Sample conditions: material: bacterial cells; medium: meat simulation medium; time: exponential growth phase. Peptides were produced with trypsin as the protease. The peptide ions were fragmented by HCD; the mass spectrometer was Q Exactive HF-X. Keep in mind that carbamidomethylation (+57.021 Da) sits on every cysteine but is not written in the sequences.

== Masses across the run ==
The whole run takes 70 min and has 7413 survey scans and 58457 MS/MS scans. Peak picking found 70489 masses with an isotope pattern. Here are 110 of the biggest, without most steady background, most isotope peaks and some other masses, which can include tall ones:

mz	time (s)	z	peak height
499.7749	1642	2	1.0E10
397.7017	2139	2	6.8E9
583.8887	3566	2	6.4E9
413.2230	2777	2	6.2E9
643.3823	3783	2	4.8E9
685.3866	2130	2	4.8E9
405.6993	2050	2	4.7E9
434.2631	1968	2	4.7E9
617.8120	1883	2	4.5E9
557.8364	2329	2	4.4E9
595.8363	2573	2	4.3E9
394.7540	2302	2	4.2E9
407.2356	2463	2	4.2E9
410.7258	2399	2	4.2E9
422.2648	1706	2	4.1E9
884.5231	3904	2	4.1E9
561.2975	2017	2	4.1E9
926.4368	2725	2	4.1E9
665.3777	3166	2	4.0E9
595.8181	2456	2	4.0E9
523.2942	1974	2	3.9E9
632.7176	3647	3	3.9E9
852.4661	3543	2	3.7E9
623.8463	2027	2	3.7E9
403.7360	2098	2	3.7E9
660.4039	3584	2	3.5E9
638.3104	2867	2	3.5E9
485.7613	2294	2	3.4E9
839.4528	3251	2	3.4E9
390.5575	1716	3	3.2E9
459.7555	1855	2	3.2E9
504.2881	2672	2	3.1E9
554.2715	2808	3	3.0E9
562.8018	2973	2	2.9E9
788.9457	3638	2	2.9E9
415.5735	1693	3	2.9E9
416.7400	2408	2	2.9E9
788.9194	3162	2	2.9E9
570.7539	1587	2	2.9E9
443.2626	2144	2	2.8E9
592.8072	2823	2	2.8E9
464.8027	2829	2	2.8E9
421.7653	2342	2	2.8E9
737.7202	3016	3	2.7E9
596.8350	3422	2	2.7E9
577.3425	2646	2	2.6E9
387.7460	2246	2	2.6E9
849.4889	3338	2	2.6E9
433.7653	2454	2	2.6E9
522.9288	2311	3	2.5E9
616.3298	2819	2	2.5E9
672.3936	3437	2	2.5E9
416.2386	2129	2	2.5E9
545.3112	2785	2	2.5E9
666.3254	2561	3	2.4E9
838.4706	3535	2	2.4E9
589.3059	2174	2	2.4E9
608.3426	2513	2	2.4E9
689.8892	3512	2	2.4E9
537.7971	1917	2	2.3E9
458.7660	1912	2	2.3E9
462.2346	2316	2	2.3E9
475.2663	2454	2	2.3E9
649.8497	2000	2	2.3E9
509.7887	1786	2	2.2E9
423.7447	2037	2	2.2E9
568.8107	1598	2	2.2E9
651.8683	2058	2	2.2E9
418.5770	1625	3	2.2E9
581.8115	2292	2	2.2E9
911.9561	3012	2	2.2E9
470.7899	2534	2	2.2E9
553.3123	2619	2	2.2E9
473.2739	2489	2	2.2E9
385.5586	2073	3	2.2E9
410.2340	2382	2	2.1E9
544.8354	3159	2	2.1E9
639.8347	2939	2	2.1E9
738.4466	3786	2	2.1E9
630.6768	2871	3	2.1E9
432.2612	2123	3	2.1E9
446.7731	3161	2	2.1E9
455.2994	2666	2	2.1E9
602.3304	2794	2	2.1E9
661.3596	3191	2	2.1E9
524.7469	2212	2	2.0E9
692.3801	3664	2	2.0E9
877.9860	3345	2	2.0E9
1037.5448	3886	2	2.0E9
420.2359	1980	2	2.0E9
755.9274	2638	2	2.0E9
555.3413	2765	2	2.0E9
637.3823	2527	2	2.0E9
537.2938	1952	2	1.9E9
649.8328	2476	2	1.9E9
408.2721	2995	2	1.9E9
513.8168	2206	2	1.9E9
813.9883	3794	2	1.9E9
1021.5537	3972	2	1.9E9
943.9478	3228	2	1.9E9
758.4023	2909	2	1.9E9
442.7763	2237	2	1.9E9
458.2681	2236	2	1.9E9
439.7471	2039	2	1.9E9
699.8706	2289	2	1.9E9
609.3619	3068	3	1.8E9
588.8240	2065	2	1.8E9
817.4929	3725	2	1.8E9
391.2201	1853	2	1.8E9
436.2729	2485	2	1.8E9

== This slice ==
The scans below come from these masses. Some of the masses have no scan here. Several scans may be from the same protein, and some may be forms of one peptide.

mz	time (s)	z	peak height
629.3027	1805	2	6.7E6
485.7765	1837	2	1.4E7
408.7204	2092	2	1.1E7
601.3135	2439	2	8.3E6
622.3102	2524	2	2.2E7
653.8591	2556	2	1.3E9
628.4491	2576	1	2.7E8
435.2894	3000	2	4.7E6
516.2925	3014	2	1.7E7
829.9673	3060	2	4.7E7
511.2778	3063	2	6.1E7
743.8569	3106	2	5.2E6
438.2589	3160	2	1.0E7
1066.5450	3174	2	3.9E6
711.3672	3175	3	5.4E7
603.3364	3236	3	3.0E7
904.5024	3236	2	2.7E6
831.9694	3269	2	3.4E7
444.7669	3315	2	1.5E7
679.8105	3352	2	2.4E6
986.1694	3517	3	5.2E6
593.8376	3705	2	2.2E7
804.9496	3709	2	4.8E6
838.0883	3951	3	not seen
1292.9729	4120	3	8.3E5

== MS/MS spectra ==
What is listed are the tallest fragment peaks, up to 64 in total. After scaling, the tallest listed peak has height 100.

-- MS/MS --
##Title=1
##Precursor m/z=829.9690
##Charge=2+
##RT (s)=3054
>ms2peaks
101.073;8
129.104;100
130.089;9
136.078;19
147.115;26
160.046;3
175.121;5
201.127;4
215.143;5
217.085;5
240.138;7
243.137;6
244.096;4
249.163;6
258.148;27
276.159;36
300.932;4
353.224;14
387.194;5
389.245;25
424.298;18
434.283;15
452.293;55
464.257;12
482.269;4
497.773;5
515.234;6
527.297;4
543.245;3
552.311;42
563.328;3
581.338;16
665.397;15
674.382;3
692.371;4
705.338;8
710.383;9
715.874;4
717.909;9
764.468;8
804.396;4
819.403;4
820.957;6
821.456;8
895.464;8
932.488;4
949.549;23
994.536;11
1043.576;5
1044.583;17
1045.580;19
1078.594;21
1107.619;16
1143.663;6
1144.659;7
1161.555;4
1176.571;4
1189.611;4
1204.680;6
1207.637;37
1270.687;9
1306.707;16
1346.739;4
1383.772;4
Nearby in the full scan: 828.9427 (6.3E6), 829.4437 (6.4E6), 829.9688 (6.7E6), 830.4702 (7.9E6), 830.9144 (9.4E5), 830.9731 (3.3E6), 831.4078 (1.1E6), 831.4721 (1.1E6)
Ions assigned: 147.115 y1+ +K; 276.159 y2+ +E; 389.245 y3+ +I; 552.311 y4+ +Y; 665.397 y5+ +I; 764.468 y6+ +V; 949.549 y8+ +GQ; 1078.594 y9+ +E; 1207.637 y10+ +E; 1306.707 y11+ +V; 717.909 y12++ +K; 353.224 b3+ +[-17.0265]-QLK; 452.293 b4+ +V; 581.338 b5+ +E; 710.383 b6+ +E; 895.464 b8+ +GQ; 994.536 b9+ +V; 497.773 b9++; 1107.619 b10+ +I; 1270.687 b11+ +Y; 1383.772 b12+ +I; 129.104 y1-H2O+; 130.089 y1-NH3+; 258.148 y2-H2O+; 434.283 b4-H2O+; 563.328 b5-H2O+; 692.371 b6-H2O+; 424.298 a4+; 820.957 p-H2O++; 821.456 p-NH3++; 215.143 IE-CO internal; 243.137 IE internal; 101.073 imm(Q); 136.078 imm(Y)
Ranked matches:
#1 [-17.0265]-QLKVEEGQVIYIEK (99%)
Source protein: Large ribosomal subunit protein bL21 (rplU, A0A1D2K1D8)

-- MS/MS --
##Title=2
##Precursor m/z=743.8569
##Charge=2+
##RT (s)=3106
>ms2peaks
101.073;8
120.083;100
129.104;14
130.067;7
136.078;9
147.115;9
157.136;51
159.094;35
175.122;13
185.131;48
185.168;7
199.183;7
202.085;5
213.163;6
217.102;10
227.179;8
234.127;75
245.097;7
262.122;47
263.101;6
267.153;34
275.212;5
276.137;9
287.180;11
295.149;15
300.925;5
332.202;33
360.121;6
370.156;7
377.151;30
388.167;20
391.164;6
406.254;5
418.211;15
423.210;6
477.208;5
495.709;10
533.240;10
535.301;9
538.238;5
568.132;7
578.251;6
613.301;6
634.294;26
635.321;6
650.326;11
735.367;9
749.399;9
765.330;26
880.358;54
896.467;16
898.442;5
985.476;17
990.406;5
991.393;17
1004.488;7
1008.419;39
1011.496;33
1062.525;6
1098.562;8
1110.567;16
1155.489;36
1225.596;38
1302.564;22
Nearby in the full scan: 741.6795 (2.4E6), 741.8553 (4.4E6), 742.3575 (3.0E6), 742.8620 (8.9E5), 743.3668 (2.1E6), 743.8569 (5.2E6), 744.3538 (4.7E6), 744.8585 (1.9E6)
Ions assigned: 147.115 y1+ +K; 275.212 y2+ +K; 406.254 y3+ +M; 535.301 y4+ +E; 650.326 y5+ +D; 749.399 y6+ +V; 896.467 y7+ +F; 1011.496 y8+ +D; 1110.567 y9+ +V; 1225.596 y10+ +D; 613.301 y10++; 262.122 b2+ +NF; 377.151 b3+ +D; 129.104 y1-H2O+; 245.097 b2-NH3+; 360.121 b3-NH3+; 234.127 a2+; 477.208 FDVD internal; 120.083 imm(F)
Ranked matches:
#1 NFDVDFVDEMKK (99%)
Source protein: CDP-glycerol glycerophosphotransferase family protein (CNY62_04720, A0A1D2KKA5)
Probable second peptide in the scan: NSWISYTPENFK [z=2] - 202.085 b2+; 388.167 b3+; 898.442 y7+; 985.476 y8+; 1098.562 y9+

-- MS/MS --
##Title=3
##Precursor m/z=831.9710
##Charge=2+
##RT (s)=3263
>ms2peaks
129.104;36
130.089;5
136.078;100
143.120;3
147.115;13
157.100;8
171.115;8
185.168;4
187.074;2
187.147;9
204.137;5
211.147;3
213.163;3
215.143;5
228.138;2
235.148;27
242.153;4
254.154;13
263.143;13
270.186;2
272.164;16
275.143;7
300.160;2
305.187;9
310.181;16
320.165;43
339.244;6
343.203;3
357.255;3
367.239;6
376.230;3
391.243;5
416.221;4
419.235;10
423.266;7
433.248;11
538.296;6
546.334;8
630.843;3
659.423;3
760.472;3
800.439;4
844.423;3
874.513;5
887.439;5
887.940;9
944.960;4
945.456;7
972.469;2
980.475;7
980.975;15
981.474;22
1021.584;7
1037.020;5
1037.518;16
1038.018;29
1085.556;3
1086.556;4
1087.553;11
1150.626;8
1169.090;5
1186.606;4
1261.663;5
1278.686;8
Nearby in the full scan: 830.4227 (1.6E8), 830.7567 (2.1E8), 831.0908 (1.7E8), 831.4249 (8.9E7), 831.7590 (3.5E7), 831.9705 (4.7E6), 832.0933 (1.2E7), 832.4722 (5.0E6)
Ions assigned: 147.115 y1+ +K; 204.137 y2+ +G; 305.187 y3+ +T; 433.248 y4+ +Q; 546.334 y5+ +I; 659.423 y6+ +I; 760.472 y7+ +T; 874.513 y8+ +N; 1021.584 y9+ +F; 1150.626 y10+ +E; 1278.686 y11+ +Q; 171.115 b2+ +VA; 272.164 b3+ +T; 129.104 y1-H2O+; 130.089 y1-NH3+; 416.221 y4-NH3+; 1261.663 y11-NH3+; 630.843 y11-H2O++; 254.154 b3-H2O+; 367.239 b4-H2O+; 143.120 a2+; 343.203 TIQ internal
Ranked matches:
#1 VATIQEFNTIIQTGK (99%)
Source protein: Putative thiol-disulfide oxidoreductase with thioredoxin domain (YtpP) (BTBSAS_110008, A0A2X0RWW7)
Probable second peptide in the scan: GVYVLADSGEGEKTTAEMIDLYK [z=3] - 157.100 b2+; 310.181 y2+; 320.165 b3+; 419.235 b4+; 423.266 y3+; 538.296 y4+

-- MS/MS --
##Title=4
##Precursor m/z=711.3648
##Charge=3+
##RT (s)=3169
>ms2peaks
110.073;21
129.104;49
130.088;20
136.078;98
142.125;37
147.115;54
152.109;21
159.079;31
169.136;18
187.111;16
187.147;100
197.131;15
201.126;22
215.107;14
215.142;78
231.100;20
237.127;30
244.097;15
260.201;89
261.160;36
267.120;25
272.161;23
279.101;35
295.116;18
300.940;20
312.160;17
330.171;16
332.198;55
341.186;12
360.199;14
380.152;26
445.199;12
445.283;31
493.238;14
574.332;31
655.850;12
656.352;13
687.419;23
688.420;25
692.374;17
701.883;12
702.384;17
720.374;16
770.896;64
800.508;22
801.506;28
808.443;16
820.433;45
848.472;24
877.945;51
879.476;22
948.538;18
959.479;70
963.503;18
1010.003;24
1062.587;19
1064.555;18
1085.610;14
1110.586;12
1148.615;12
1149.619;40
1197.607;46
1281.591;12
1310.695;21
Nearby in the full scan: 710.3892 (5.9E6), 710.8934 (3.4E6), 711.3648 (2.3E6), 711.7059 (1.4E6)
Ions assigned: 147.115 y1+ +K; 260.201 y2+ +L; 692.374 y6+; 848.472 y7+ +R; 963.503 y8+ +D; 1197.607 y10+ +SF; 1310.695 y11+ +I; 655.850 y11++; 720.374 y12++ +E; 770.896 y13++ +T; 820.433 y14++ +V; 877.945 y15++ +D; 959.479 y16++ +Y; 1010.003 y17++ +T; 215.142 b2+ +LT; 493.238 b4+ +YD; 129.104 y1-H2O+; 130.088 y1-NH3+; 197.131 b2-H2O+; 360.199 b3-H2O+; 187.147 a2+; 187.111 DV-CO internal; 201.126 VT internal; 215.107 DV internal; 231.100 TE internal; 279.101 YD internal; 312.160 VTE-H2O internal; 330.171 VTE internal; 380.152 TYD internal; 445.199 DVTE internal; 136.078 imm(Y); 656.352 y11++ M+1
Ranked matches:
#1 LTYDVTEISFDRPGYDLK (99%)
Source protein: DUF1149 domain-containing protein (BTBSAS_40093, A0A1D2KE80)

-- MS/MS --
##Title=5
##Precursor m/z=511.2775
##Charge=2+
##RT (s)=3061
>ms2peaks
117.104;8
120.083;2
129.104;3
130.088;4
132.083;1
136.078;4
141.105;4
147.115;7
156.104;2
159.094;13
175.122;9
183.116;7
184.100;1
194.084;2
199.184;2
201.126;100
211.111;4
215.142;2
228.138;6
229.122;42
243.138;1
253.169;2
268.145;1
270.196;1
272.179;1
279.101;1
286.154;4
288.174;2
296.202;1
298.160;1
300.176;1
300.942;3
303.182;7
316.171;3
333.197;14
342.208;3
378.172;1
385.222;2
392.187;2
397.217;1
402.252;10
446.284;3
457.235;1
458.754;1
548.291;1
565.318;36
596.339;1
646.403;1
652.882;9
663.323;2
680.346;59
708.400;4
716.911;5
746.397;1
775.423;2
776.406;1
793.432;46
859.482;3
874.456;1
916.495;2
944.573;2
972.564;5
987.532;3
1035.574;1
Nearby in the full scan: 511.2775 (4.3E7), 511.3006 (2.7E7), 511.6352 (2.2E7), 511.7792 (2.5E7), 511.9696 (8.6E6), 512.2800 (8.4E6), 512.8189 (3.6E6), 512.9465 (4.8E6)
Ions assigned: 175.122 y1+ +R; 303.182 y2+ +Q; 402.252 y3+ +V; 565.318 y4+ +Y; 680.346 y5+ +D; 793.432 y6+ +L; 397.217 y6++; 229.122 b2+ +DL; 342.208 b3+ +L; 457.235 b4+ +D; 286.154 y2-NH3+; 385.222 y3-NH3+; 548.291 y4-NH3+; 663.323 y5-NH3+; 775.423 y6-H2O+; 776.406 y6-NH3+; 211.111 b2-H2O+; 201.126 a2+; 228.138 VQ internal; 279.101 DY internal; 378.172 DYV internal; 392.187 LDY internal; 136.078 imm(Y)
Ranked matches:
#1 DLLDYVQR (99%)
Source protein: DUF1149 domain-containing protein (BTBSAS_40093, A0A1D2KE80)

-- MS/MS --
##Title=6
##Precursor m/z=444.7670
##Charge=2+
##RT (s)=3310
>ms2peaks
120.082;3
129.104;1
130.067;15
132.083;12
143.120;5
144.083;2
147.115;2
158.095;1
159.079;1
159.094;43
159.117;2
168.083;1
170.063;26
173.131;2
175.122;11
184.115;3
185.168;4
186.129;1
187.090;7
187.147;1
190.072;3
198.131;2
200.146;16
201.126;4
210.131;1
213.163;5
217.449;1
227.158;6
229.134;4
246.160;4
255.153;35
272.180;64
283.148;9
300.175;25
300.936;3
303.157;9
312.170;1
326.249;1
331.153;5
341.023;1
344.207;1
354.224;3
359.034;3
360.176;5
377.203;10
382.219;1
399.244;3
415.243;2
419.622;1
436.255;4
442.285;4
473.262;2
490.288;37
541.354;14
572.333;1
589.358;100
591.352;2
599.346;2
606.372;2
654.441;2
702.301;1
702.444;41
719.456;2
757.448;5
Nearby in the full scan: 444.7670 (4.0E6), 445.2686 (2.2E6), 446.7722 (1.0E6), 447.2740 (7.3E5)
Ions assigned: 175.122 y1+ +R; 246.160 y2+ +A; 377.203 y3+ +M; 490.288 y4+ +L; 589.358 y5+ +V; 702.444 y6+ +L; 300.175 b2+ +WL; 399.244 b3+ +V; 158.095 y1-NH3+; 229.134 y2-NH3+; 360.176 y3-NH3+; 473.262 y4-NH3+; 572.333 y5-NH3+; 272.180 a2+; 436.255 p-NH3++; 185.168 LV-CO internal; 213.163 LV internal; 326.249 LVL internal; 344.207 VLM internal; 415.243 VLMA internal; 159.094 imm(W)
Ranked matches:
#1 WLVLMAR (99%)
Source protein: CDP-glycerol glycerophosphotransferase family protein (CNY62_04720, A0A1D2KKA5)

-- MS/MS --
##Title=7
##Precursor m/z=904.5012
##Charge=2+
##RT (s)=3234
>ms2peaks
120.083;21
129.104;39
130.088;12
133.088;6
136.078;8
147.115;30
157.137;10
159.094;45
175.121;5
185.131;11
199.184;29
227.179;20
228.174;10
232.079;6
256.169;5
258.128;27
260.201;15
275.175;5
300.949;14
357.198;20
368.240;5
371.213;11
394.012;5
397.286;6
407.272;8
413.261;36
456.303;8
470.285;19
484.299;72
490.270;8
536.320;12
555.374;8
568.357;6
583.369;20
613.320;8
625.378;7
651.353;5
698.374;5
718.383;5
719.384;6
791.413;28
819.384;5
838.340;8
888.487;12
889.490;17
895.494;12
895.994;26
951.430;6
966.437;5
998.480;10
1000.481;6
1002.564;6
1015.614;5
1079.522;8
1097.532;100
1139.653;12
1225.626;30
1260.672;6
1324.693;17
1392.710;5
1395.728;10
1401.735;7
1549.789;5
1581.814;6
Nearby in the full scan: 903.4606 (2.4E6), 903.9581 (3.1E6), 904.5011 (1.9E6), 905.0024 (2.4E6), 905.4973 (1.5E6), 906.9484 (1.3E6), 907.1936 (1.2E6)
Ions assigned: 147.115 y1+ +K; 260.201 y2+ +I; 407.272 y3+ +F; 536.320 y4+ +E; 1000.481 y8+; 1097.532 y9+ +P; 1225.626 y10+ +K; 613.320 y10++; 1324.693 y11+ +V; 1395.728 y12+ +A; 698.374 y12++; 1581.814 y13+ +W; 791.413 y13++; 227.179 b2+ +LI; 413.261 b3+ +W; 484.299 b4+ +A; 583.369 b5+ +V; 1401.735 b12+; 129.104 y1-H2O+; 130.088 y1-NH3+; 1079.522 y9-H2O+; 1139.653 b10-H2O+; 199.184 a2+; 456.303 a4+; 555.374 a5+; 895.494 p-H2O++; 895.994 p-NH3++; 228.174 VK internal; 258.128 WA internal; 357.198 WAV internal; 371.213 IWA internal; 470.285 IWAV internal; 120.083 imm(F); 136.078 imm(Y); 159.094 imm(W)
Ranked matches:
#1 LIWAVKPGYEDEFIK (99%)
Source protein: CDP-glycerol glycerophosphotransferase family protein (CNY62_04720, A0A1D2KKA5)
Probable second peptide in the scan: AIACMEEIGIDISQQK [z=2] - 185.131 b2+; 256.169 b3+; 275.175 y2+; 490.270 y4+; 718.383 y6+; 888.487 y8+

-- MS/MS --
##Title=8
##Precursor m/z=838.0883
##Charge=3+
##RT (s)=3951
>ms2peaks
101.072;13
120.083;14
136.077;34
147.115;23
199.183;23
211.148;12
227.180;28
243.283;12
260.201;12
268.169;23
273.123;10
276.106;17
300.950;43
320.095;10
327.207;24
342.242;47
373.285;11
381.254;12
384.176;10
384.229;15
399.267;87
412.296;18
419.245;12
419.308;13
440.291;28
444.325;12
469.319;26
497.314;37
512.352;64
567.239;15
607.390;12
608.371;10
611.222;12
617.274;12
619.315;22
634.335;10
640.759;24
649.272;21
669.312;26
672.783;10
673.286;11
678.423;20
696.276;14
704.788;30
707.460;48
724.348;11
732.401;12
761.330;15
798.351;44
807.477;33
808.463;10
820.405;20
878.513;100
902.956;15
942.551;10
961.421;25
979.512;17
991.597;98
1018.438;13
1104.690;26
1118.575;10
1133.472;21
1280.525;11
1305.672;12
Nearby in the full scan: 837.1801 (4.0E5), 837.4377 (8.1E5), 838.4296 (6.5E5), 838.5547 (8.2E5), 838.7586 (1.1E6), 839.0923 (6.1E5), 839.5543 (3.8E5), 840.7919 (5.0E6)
Ions assigned: 147.115 y1+ +K; 260.201 y2+ +L; 373.285 y3+ +L; 444.325 y4+ +A; 607.390 y5+ +Y; 384.176 b3+ +M[+15.9949]VH; 669.312 b6+ +N[+0.9840]GI; 798.351 b7+ +E; 961.421 b8+ +Y; 1018.438 b9+ +G; 1133.472 b10+ +D; 567.239 b10++; 101.072 imm(Q); 136.077 imm(Y)
Ranked matches:
#1 M[+15.9949]VHN[+0.9840]GIEYGDMQLIAESYALLK (85%)
#2 MVH[+15.9949]N[+0.9840]GIEYGDMQLIAESYALLK (5%)
The site of the modification is ambiguous.
Source protein: 6-phosphogluconate dehydrogenase, decarboxylating (gndA, A0AAW8RB74, Carnobacterium divergens)

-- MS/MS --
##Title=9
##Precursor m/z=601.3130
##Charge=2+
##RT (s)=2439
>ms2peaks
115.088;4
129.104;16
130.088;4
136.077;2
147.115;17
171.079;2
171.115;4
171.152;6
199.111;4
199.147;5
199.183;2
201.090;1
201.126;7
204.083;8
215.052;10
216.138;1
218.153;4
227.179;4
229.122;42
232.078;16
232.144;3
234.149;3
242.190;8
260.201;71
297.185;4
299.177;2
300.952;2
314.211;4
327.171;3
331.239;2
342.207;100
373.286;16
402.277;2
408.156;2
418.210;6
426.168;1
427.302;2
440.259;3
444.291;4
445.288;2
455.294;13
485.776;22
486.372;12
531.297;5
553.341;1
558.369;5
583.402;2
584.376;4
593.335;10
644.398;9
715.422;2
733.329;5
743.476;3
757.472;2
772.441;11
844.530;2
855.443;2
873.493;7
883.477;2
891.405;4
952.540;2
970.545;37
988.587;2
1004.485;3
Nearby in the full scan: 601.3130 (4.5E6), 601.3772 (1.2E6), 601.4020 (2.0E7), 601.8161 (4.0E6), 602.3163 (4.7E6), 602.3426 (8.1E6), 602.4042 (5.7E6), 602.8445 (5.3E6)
Ions assigned: 232.144 y2+ +GR; 418.210 y4+ +GE; 531.297 y5+ +L; 715.422 y7+ +AL; 772.441 y8+ +G; 873.493 y9+ +T; 970.545 y10+ +P; 485.776 y10++; 232.078 b2+ +AC; 952.540 y10-H2O+; 204.083 a2+; 327.171 PTGA internal; 440.259 PTGAL internal; 553.341 PTGALL internal
Ranked matches:
#1 ACPTGALLGEGR (99%)
Source protein: Epoxyqueuosine reductase (queG, A0A1D2KBD5)

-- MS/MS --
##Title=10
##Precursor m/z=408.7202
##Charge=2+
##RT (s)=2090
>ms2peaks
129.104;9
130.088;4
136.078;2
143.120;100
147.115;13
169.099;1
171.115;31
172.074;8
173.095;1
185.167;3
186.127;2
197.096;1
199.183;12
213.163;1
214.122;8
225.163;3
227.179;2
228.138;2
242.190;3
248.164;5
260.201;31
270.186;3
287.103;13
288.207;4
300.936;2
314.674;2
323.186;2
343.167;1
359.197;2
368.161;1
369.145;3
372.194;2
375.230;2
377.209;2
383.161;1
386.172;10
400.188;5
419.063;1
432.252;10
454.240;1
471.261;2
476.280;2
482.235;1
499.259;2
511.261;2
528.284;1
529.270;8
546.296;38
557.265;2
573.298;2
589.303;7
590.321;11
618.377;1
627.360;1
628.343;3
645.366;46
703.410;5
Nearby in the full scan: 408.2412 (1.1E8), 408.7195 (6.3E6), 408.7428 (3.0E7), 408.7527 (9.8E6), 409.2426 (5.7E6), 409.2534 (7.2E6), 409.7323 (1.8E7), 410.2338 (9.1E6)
Ions assigned: 288.207 y2+ +IR; 546.296 y4+ +EE; 214.122 b2+ +NV; 400.188 b4+ +GE; 528.284 y4-H2O+; 529.270 y4-NH3+; 197.096 b2-NH3+; 383.161 b4-NH3+; 186.127 a2+
Ranked matches:
#1 NVGEEIR (90%)
Source protein: Isopeptide-forming domain-containing fimbrial protein (MX635_12380, A0AAW8RHR4, Carnobacterium divergens)

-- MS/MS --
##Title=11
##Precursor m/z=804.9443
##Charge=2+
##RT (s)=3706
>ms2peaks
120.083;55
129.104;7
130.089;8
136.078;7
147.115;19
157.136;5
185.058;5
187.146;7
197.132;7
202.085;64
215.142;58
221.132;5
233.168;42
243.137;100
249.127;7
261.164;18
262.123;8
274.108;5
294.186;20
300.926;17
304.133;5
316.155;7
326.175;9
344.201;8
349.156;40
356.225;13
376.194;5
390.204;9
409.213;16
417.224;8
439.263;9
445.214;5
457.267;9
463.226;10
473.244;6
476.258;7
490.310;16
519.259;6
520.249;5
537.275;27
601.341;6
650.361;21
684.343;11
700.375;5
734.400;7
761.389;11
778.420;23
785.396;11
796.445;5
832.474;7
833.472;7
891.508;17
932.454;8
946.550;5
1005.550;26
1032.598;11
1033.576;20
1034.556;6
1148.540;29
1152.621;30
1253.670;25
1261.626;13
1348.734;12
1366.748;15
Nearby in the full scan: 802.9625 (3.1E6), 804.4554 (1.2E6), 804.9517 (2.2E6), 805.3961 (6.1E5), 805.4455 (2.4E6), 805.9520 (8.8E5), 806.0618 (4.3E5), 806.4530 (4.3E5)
Ions assigned: 147.115 y1+ +K; 294.186 y2+ +F; 409.213 y3+ +D; 537.275 y4+ +Q; 650.361 y5+ +L; 778.420 y6+ +Q; 891.508 y7+ +I; 1005.550 y8+ +N; 1152.621 y9+ +F; 1253.670 y10+ +T; 1366.748 y11+ +L; 243.137 b2+ +LE; 356.225 b3+ +L; 457.267 b4+ +T; 129.104 y1-H2O+; 130.089 y1-NH3+; 519.259 y4-H2O+; 520.249 y4-NH3+; 761.389 y6-NH3+; 1348.734 y11-H2O+; 439.263 b4-H2O+; 700.375 b6-H2O+; 215.142 a2+; 221.132 TF-CO internal; 249.127 TF internal; 262.123 FN internal; 476.258 LTFN internal; 120.083 imm(F)
Ranked matches:
#1 LELTFNIQLQDFK (99%)
Source protein: DUF1149 domain-containing protein (BTBSAS_40093, A0A1D2KE80)
Probable second peptide in the scan: SNFIDTFTFFNEK [z=2] - 202.085 b2+; 349.156 b3+; 390.204 y3+; 684.343 y5+; 785.396 y6+; 1148.540 y9+; 1261.626 y10+

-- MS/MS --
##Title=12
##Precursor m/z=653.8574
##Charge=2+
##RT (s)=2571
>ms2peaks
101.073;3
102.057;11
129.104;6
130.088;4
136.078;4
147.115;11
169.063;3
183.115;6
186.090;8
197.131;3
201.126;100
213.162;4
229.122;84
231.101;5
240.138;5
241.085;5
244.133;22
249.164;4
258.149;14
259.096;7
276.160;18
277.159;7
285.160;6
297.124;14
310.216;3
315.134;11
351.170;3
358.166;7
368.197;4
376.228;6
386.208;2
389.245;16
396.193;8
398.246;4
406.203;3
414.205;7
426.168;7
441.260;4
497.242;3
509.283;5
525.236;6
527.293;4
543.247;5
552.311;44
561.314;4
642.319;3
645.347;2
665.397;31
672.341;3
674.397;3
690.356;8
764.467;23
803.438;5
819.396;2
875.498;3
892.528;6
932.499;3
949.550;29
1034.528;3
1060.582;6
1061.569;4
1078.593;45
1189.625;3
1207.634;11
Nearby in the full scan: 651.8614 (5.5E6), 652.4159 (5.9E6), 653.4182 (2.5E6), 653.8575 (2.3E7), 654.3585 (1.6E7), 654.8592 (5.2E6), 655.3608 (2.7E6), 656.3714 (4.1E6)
Compared with scan 1, this peptide measures about 352.22 Da lighter. Shared peaks include scan 1's y2+, y3+, y4+, y5+, y6+, y8+, y9+ and y10+. Moved by the same mass: scan 1's b5+ to 229.122 (b2+ here), b6+ to 358.166 (b3+ here), b8+ to 543.247 (b5+ here), b9+ to 642.319 (b6+ here).
Ions assigned: 147.115 y1+ +K; 276.160 y2+ +E; 389.245 y3+ +I; 552.311 y4+ +Y; 665.397 y5+ +I; 764.467 y6+ +V; 892.528 y7+ +Q; 949.550 y8+ +G; 1078.593 y9+ +E; 1207.634 y10+ +E; 229.122 b2+ +VE; 358.166 b3+ +E; 543.247 b5+ +GQ; 642.319 b6+ +V; 129.104 y1-H2O+; 130.088 y1-NH3+; 258.149 y2-H2O+; 875.498 y7-NH3+; 1060.582 y9-H2O+; 1061.569 y9-NH3+; 1189.625 y10-H2O+; 525.236 b5-H2O+; 201.126 a2+; 645.347 p-NH3++; 186.090 GQ internal; 213.162 VI internal; 231.101 EE-CO internal; 241.085 EE-H2O internal; 249.164 IY-CO internal; 259.096 EE internal; 277.159 IY internal; 285.160 GQV internal; 297.124 EGQ-H2O internal; 315.134 EGQ internal; 376.228 VIY internal; 398.246 GQVI internal; 406.203 YIE internal; 414.205 EGQV internal; 101.073 imm(Q); 102.057 imm(E); 136.078 imm(Y)
Ranked matches:
#1 VEEGQVIYIEK (99%)
Source protein: Large ribosomal subunit protein bL21 (rplU, A0A1D2K1D8)

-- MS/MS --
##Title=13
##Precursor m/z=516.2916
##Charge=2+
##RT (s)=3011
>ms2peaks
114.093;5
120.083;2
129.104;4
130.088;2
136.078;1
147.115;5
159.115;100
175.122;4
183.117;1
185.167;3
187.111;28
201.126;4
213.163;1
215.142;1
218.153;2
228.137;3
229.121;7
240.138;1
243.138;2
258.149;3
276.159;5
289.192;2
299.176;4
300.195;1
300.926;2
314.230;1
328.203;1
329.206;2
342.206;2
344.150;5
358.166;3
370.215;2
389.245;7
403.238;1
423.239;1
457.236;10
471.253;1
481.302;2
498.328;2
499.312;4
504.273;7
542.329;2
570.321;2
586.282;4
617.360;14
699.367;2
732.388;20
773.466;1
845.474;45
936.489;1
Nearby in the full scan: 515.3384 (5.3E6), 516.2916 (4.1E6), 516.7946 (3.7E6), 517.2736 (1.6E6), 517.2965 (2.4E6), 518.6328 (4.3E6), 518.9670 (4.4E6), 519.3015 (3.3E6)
Ions assigned: 147.115 y1+ +K; 276.159 y2+ +E; 389.245 y3+ +L; 504.273 y4+ +D; 617.360 y5+ +I; 732.388 y6+ +D; 845.474 y7+ +L; 423.239 y7++; 187.111 b2+ +SV; 300.195 b3+ +L; 129.104 y1-H2O+; 130.088 y1-NH3+; 258.149 y2-H2O+; 159.115 a2+; 185.167 VL-CO internal; 201.126 LD-CO internal; 213.163 VL internal; 215.142 LE-CO internal; 229.121 LD internal; 243.138 LE internal; 342.206 LDI internal; 344.150 DID internal; 358.166 DLE internal; 457.236 LDID internal; 471.253 IDLE internal
Ranked matches:
#1 SVLDIDLEK (99%)
Source protein: CDP-glycerol glycerophosphotransferase family protein (CNY62_04720, A0A1D2KKA5)

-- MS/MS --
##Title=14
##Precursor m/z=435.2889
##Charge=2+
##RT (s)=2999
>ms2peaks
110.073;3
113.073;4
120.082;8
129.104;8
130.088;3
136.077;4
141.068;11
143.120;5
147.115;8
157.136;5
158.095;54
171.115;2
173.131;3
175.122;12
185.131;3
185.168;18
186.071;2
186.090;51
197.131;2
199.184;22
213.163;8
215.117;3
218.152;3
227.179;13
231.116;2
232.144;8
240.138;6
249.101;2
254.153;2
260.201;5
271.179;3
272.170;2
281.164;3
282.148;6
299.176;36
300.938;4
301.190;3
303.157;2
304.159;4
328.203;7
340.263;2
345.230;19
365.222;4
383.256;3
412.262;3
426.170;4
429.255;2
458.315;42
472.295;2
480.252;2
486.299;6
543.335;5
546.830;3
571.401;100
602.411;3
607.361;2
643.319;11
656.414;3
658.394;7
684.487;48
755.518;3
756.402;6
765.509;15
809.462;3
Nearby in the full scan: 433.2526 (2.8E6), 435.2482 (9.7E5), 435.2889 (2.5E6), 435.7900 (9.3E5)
Ions assigned: 175.122 y1+ +R; 232.144 y2+ +G; 345.230 y3+ +L; 458.315 y4+ +I; 571.401 y5+ +L; 684.487 y6+ +I; 755.518 y7+ +A; 186.090 b2+ +NA; 299.176 b3+ +I; 412.262 b4+ +L; 215.117 y2-NH3+; 328.203 y3-NH3+; 281.164 b3-H2O+; 282.148 b3-NH3+; 158.095 a2+; 271.179 a3+; 143.120 LG-CO internal; 157.136 AI-CO internal; 171.115 LG internal; 185.131 AI internal; 199.184 IL-CO internal; 227.179 IL internal; 340.263 ILI internal
Ranked matches:
#1 NAILILGR (99%)
Source protein: Epoxyqueuosine reductase (queG, A0A1D2KBD5)

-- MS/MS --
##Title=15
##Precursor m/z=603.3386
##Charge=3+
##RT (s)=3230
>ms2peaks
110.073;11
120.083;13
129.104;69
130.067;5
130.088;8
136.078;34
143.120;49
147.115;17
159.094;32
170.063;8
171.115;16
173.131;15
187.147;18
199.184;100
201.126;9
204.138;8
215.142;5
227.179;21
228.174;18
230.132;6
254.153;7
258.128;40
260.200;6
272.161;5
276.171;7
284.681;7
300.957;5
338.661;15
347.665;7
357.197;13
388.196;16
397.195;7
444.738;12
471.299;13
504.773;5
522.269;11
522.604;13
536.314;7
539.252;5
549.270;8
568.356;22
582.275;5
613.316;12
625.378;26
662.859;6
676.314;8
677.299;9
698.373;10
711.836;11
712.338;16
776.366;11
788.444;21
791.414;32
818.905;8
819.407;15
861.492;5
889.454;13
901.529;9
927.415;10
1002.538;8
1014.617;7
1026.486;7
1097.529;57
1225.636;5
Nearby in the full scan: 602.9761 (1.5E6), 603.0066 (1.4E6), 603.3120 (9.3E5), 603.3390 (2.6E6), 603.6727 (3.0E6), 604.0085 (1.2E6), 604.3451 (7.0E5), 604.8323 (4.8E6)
The same neutral mass as scan 7, in a different charge state and at about the same time. Shared peaks include scan 7's y1+, y2+, y4+, y9+, y10+, y10++, y12++ and y13++.
Ions assigned: 147.115 y1+ +K; 260.200 y2+ +I; 204.138 y3++ +F; 536.314 y4+ +E; 1097.529 y9+; 549.270 y9++; 1225.636 y10+ +K; 613.316 y10++; 662.859 y11++ +V; 698.373 y12++ +A; 791.414 y13++ +W; 227.179 b2+ +LI; 129.104 y1-H2O+; 130.088 y1-NH3+; 199.184 a2+; 357.197 WAV internal; 120.083 imm(F); 136.078 imm(Y); 159.094 imm(W)
Ranked matches:
#1 LIWAVKPGYEDEFIK (90%)
Source protein: CDP-glycerol glycerophosphotransferase family protein (CNY62_04720, A0A1D2KKA5)
Probable second peptide in the scan: QEALDHVLLYGPPGLGK [z=3] - 471.299 y5+; 568.356 y6+; 625.378 y7+; 788.444 y8+; 901.529 y9+; 1014.617 y10+

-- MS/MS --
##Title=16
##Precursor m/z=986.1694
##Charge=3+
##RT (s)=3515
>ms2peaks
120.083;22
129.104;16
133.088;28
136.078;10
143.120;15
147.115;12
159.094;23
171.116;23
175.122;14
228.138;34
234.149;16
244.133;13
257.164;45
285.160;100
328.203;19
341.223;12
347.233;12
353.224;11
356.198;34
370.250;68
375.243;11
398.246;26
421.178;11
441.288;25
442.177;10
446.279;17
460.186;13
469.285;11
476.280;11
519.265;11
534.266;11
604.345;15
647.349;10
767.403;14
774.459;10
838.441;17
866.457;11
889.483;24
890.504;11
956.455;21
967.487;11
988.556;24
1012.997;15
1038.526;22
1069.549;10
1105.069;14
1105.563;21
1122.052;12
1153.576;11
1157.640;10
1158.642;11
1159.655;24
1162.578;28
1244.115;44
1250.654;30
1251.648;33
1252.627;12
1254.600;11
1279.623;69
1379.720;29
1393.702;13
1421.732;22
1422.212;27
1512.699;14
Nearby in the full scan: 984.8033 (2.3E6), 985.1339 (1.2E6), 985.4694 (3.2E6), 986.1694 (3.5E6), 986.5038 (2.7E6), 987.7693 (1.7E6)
Ions assigned: 147.115 y1+ +K; 234.149 y2+ +S; 347.233 y3+ +I; 476.280 y4+ +E; 604.345 y5+ +Q; 767.403 y6+ +Y; 838.441 y7+ +A; 967.487 y8+ +E; 1038.526 y9+ +A; 1254.600 y11+ +TD; 1512.699 y13+ +EE; 956.455 y17++; 1012.997 y18++ +I; 1069.549 y19++ +L; 1105.069 y20++ +A; 1162.578 y21++ +D; 1244.115 y22++ +Y; 1279.623 y23++ +A; 171.116 b2+ +IG; 228.138 b3+ +G; 285.160 b4+ +G; 398.246 b5+ +I; 469.285 b6+ +A; 129.104 y1-H2O+; 1153.576 y21-H2O++; 143.120 a2+; 257.164 a4+; 370.250 a5+; 441.288 a6+; 421.178 YQE internal; 534.266 YQEI internal; 136.078 imm(Y); 1105.563 y20++ M+1
Ranked matches:
#1 IGGGIAYDALIAAEKEETDAEAYQEISK via the M+1 peak (99%)
Source protein: Epoxyqueuosine reductase (queG, A0A1D2KBD5)

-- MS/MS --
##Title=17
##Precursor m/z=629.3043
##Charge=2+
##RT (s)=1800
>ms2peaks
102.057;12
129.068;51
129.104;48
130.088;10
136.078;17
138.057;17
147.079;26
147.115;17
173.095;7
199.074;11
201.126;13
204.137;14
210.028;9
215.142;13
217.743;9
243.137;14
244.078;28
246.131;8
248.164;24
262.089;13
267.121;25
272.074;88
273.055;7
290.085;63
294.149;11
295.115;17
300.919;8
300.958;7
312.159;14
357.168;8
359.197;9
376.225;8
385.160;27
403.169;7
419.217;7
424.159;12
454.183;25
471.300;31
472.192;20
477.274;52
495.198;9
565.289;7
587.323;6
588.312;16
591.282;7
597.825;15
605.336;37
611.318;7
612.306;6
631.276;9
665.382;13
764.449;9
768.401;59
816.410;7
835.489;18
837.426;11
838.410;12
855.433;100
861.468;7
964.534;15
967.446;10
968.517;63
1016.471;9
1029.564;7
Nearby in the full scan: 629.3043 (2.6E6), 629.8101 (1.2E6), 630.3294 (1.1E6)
Ions assigned: 147.115 y1+ +K; 248.164 y2+ +T; 376.225 y3+ +Q; 477.274 y4+ +T; 605.336 y5+ +Q; 768.401 y6+ +Y; 855.433 y7+ +S; 968.517 y8+ +L; 290.085 b2+ +EC; 403.169 b3+ +L; 129.104 y1-H2O+; 130.088 y1-NH3+; 359.197 y3-NH3+; 587.323 y5-H2O+; 588.312 y5-NH3+; 837.426 y7-H2O+; 838.410 y7-NH3+; 419.217 y7-H2O++; 272.074 b2-H2O+; 385.160 b3-H2O+; 472.192 b4-H2O+; 102.057 a1+; 262.089 a2+; 201.126 LS internal; 136.078 imm(Y)
Ranked matches:
#1 ECLSYQTQTK (99%)
Source protein: Epoxyqueuosine reductase (queG, A0A1D2KBD5)

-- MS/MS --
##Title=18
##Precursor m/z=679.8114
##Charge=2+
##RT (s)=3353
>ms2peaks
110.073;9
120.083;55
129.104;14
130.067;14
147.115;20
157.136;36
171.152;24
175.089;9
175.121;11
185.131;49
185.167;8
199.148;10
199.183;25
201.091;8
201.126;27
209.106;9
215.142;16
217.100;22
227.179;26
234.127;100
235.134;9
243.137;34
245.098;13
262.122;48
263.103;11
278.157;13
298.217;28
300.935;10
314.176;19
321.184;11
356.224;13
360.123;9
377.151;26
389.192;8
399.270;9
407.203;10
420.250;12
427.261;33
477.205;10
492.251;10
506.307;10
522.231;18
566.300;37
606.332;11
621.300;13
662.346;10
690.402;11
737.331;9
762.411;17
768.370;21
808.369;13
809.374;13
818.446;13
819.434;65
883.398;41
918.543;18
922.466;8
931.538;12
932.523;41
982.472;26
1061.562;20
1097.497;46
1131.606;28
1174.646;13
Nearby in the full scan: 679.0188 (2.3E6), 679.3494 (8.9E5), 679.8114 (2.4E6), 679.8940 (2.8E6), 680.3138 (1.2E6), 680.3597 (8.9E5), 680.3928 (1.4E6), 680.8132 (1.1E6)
Against scan 2, this peptide measures about 128.09 Da lighter. Shared peaks include scan 2's b2+, b3+ and y1+. Moved by the same mass: scan 2's y3+ to 278.157 (y2+ here), y4+ to 407.203 (y3+ here), y5+ to 522.231 (y4+ here), y6+ to 621.300 (y5+ here), y7+ to 768.370 (y6+ here).
Ions assigned: 147.115 y1+ +K; 278.157 y2+ +M; 407.203 y3+ +E; 522.231 y4+ +D; 621.300 y5+ +V; 768.370 y6+ +F; 883.398 y7+ +D; 982.472 y8+ +V; 1097.497 y9+ +D; 262.122 b2+ +NF; 377.151 b3+ +D; 129.104 y1-H2O+; 389.192 y3-H2O+; 245.098 b2-NH3+; 360.123 b3-NH3+; 234.127 a2+; 477.205 FDVD internal; 120.083 imm(F)
Ranked matches:
#1 NFDVDFVDEMK (99%)
Source protein: CDP-glycerol glycerophosphotransferase family protein (CNY62_04720, A0A1D2KKA5)
Probable second peptide in the scan: AILELGGVADVSSK [z=2] - 185.131 b2+; 298.217 b3+; 321.184 y3+; 420.250 y4+; 427.261 b4+; 762.411 y8+; 819.434 y9+; 932.523 y10+; 1061.562 y11+; 1174.646 y12+

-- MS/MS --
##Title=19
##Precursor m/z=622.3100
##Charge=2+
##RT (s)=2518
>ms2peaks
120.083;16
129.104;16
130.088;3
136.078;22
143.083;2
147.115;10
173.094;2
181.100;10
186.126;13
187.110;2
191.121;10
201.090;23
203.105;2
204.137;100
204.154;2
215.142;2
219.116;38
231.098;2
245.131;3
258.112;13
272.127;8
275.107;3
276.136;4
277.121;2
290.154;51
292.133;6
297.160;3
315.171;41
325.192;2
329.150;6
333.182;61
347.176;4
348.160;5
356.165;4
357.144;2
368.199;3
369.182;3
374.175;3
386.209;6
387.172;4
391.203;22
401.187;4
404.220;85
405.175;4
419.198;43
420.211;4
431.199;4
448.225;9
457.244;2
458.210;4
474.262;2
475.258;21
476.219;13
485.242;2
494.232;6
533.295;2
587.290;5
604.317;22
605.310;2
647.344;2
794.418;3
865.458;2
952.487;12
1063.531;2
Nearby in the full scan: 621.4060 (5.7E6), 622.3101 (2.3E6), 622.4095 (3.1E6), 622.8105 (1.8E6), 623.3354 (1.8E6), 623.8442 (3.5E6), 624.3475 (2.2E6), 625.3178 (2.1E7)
Ions assigned: 147.115 y1+ +K; 333.182 y3+ +AD; 420.211 y4+ +S; 533.295 y5+ +L; 647.344 y6+ +N; 794.418 y7+ +F; 865.458 y8+ +A; 952.487 y9+ +S; 292.133 b2+ +YQ; 129.104 y1-H2O+; 130.088 y1-NH3+; 315.171 y3-H2O+; 1063.531 y10-NH3+; 275.107 b2-NH3+; 386.209 NLSA internal; 120.083 imm(F); 136.078 imm(Y)
Ranked matches:
#1 YQSAFNLSADK (99%)
Source protein: CDP-glycerol glycerophosphotransferase family protein (CNY62_04720, A0A1D2KKA5)

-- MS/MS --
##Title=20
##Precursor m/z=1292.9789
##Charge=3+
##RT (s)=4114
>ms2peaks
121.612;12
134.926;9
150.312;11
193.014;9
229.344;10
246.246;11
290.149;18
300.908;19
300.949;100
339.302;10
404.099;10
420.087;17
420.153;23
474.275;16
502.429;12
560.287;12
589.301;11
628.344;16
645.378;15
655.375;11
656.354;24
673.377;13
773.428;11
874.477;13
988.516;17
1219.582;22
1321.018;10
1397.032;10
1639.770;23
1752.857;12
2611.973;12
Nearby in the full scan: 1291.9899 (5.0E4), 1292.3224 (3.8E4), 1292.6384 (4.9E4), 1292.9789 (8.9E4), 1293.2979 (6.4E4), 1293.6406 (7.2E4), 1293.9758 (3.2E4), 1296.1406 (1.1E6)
Ions assigned: nothing assigned
Ranked matches: no confident match

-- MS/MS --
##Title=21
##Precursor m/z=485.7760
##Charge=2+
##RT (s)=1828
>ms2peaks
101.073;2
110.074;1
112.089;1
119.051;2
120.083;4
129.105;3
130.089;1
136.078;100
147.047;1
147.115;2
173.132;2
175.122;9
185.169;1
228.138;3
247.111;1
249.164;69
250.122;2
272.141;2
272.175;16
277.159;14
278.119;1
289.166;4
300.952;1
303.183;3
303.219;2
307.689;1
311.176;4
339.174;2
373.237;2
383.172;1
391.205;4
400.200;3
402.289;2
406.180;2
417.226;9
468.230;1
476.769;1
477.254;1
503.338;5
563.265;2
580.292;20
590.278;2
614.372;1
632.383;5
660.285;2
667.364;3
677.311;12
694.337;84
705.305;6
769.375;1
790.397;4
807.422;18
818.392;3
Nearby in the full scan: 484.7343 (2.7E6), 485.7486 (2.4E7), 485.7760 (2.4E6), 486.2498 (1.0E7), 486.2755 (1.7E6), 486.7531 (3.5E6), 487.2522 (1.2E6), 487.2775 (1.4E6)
Ions assigned: 175.122 y1+ +R; 303.219 y2+ +K; 402.289 y3+ +V; 503.338 y4+ +T; 632.383 y5+ +E; 373.237 y6++ +I; 339.174 b3+ +[-17.0265]-QNI; 614.372 y5-H2O+; 307.689 y5-H2O++; 311.176 a3+; 476.769 p-H2O++; 101.073 imm(Q); 112.089 imm(R-NH3)
Ranked matches:
#1 [-17.0265]-QNIETVKR (90%)
Source protein: CDP-glycerol glycerophosphotransferase family protein (CNY62_04720, A0A1D2KKA5)

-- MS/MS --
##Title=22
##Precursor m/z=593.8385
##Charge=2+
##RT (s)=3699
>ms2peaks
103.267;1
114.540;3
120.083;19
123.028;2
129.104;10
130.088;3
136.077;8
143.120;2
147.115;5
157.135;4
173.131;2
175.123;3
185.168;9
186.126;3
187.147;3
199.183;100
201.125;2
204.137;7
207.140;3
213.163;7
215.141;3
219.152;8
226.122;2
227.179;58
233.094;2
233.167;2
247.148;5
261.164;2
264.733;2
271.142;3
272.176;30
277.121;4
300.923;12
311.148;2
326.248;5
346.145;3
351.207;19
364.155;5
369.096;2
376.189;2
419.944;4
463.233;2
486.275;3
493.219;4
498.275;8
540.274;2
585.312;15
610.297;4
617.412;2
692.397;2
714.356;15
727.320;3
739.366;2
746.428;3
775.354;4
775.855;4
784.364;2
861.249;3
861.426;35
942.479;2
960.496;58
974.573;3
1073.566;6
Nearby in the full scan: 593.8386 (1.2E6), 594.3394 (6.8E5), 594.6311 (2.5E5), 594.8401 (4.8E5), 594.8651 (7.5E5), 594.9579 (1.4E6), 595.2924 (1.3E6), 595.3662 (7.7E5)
Ions assigned: 147.115 y1+ +K; 204.137 y2+ +G; 351.207 y3+ +F; 498.275 y4+ +F; 585.312 y5+ +S; 714.356 y6+ +E; 861.426 y7+ +F; 960.496 y8+ +V; 227.179 b2+ +II; 326.248 b3+ +V; 129.104 y1-H2O+; 130.088 y1-NH3+; 186.126 y2-H2O+; 942.479 y8-H2O+; 199.183 a2+; 185.168 IV-CO internal; 213.163 IV internal; 219.152 VF-CO internal; 247.148 VF internal; 277.121 FE internal; 346.145 FES-H2O internal; 364.155 FES internal; 376.189 VFE internal; 120.083 imm(F)
Ranked matches:
#1 IIVFESFFGK (99%)
Source protein: CDP-glycerol glycerophosphotransferase family protein (CNY62_04720, A0A1D2KKA5)

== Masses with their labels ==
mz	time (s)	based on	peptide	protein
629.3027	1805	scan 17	ECLSYQTQTK	queG
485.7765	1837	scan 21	[-17.0265]-QNIETVKR	CDP-glycerol glycerophosphotransferase family protein (A0A1D2KKA5)
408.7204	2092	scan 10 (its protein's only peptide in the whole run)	NVGEEIR	Isopeptide-forming domain-containing fimbrial protein (A0AAW8RHR4) (rests on one peptide)
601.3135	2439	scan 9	ACPTGALLGEGR	queG
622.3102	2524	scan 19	YQSAFNLSADK	CDP-glycerol glycerophosphotransferase family protein (A0A1D2KKA5)
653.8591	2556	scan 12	VEEGQVIYIEK	rplU
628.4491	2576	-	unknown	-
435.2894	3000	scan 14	NAILILGR	queG
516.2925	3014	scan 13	SVLDIDLEK	CDP-glycerol glycerophosphotransferase family protein (A0A1D2KKA5)
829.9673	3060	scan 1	[-17.0265]-QLKVEEGQVIYIEK	rplU
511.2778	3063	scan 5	DLLDYVQR	DUF1149 domain-containing protein (A0A1D2KE80)
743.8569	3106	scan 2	NFDVDFVDEMKK	CDP-glycerol glycerophosphotransferase family protein (A0A1D2KKA5)
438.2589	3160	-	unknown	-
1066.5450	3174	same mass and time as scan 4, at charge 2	LTYDVTEISFDRPGYDLK	DUF1149 domain-containing protein (A0A1D2KE80)
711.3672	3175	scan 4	LTYDVTEISFDRPGYDLK	DUF1149 domain-containing protein (A0A1D2KE80)
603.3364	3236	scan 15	LIWAVKPGYEDEFIK	CDP-glycerol glycerophosphotransferase family protein (A0A1D2KKA5)
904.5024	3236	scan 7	LIWAVKPGYEDEFIK	CDP-glycerol glycerophosphotransferase family protein (A0A1D2KKA5)
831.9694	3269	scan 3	VATIQEFNTIIQTGK	Putative thiol-disulfide oxidoreductase with thioredoxin domain (YtpP) (A0A2X0RWW7)
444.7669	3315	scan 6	WLVLMAR	CDP-glycerol glycerophosphotransferase family protein (A0A1D2KKA5)
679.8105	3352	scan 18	NFDVDFVDEMK	CDP-glycerol glycerophosphotransferase family protein (A0A1D2KKA5)
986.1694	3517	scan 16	IGGGIAYDALIAAEKEETDAEAYQEISK via the M+1 peak	queG
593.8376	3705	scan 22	IIVFESFFGK	CDP-glycerol glycerophosphotransferase family protein (A0A1D2KKA5)
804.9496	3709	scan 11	LELTFNIQLQDFK	DUF1149 domain-containing protein (A0A1D2KE80)
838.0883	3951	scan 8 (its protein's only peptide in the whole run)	M[+15.9949]VHN[+0.9840]GIEYGDMQLIAESYALLK (site uncertain)	gndA (rests on one peptide)
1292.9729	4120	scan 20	unknown	-

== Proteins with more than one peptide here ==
- Scans 1 and 12: 2 peptides of Large ribosomal subunit protein bL21 (rplU, A0A1D2K1D8). These scans cover residues 11-24 of its 102 residues.
- Scans 2, 6, 7, 13, 15, 18, 19, 21 and 22: 8 peptides of CDP-glycerol glycerophosphotransferase family protein (CNY62_04720, A0A1D2KKA5). These scans cover residues 21-30, 54-76, 81-87, 163-173, 187-198 and 228-236 of its 384 residues.
- Scans 4, 5 and 11: 3 peptides of DUF1149 domain-containing protein (BTBSAS_40093, A0A1D2KE80). These scans cover residues 55-67 and 99-124 of its 128 residues.
- Scans 9, 14, 16 and 17: 4 peptides of Epoxyqueuosine reductase (queG, A0A1D2KBD5). These scans cover residues 197-208, 213-222, 303-310 and 343-370 of its 382 residues.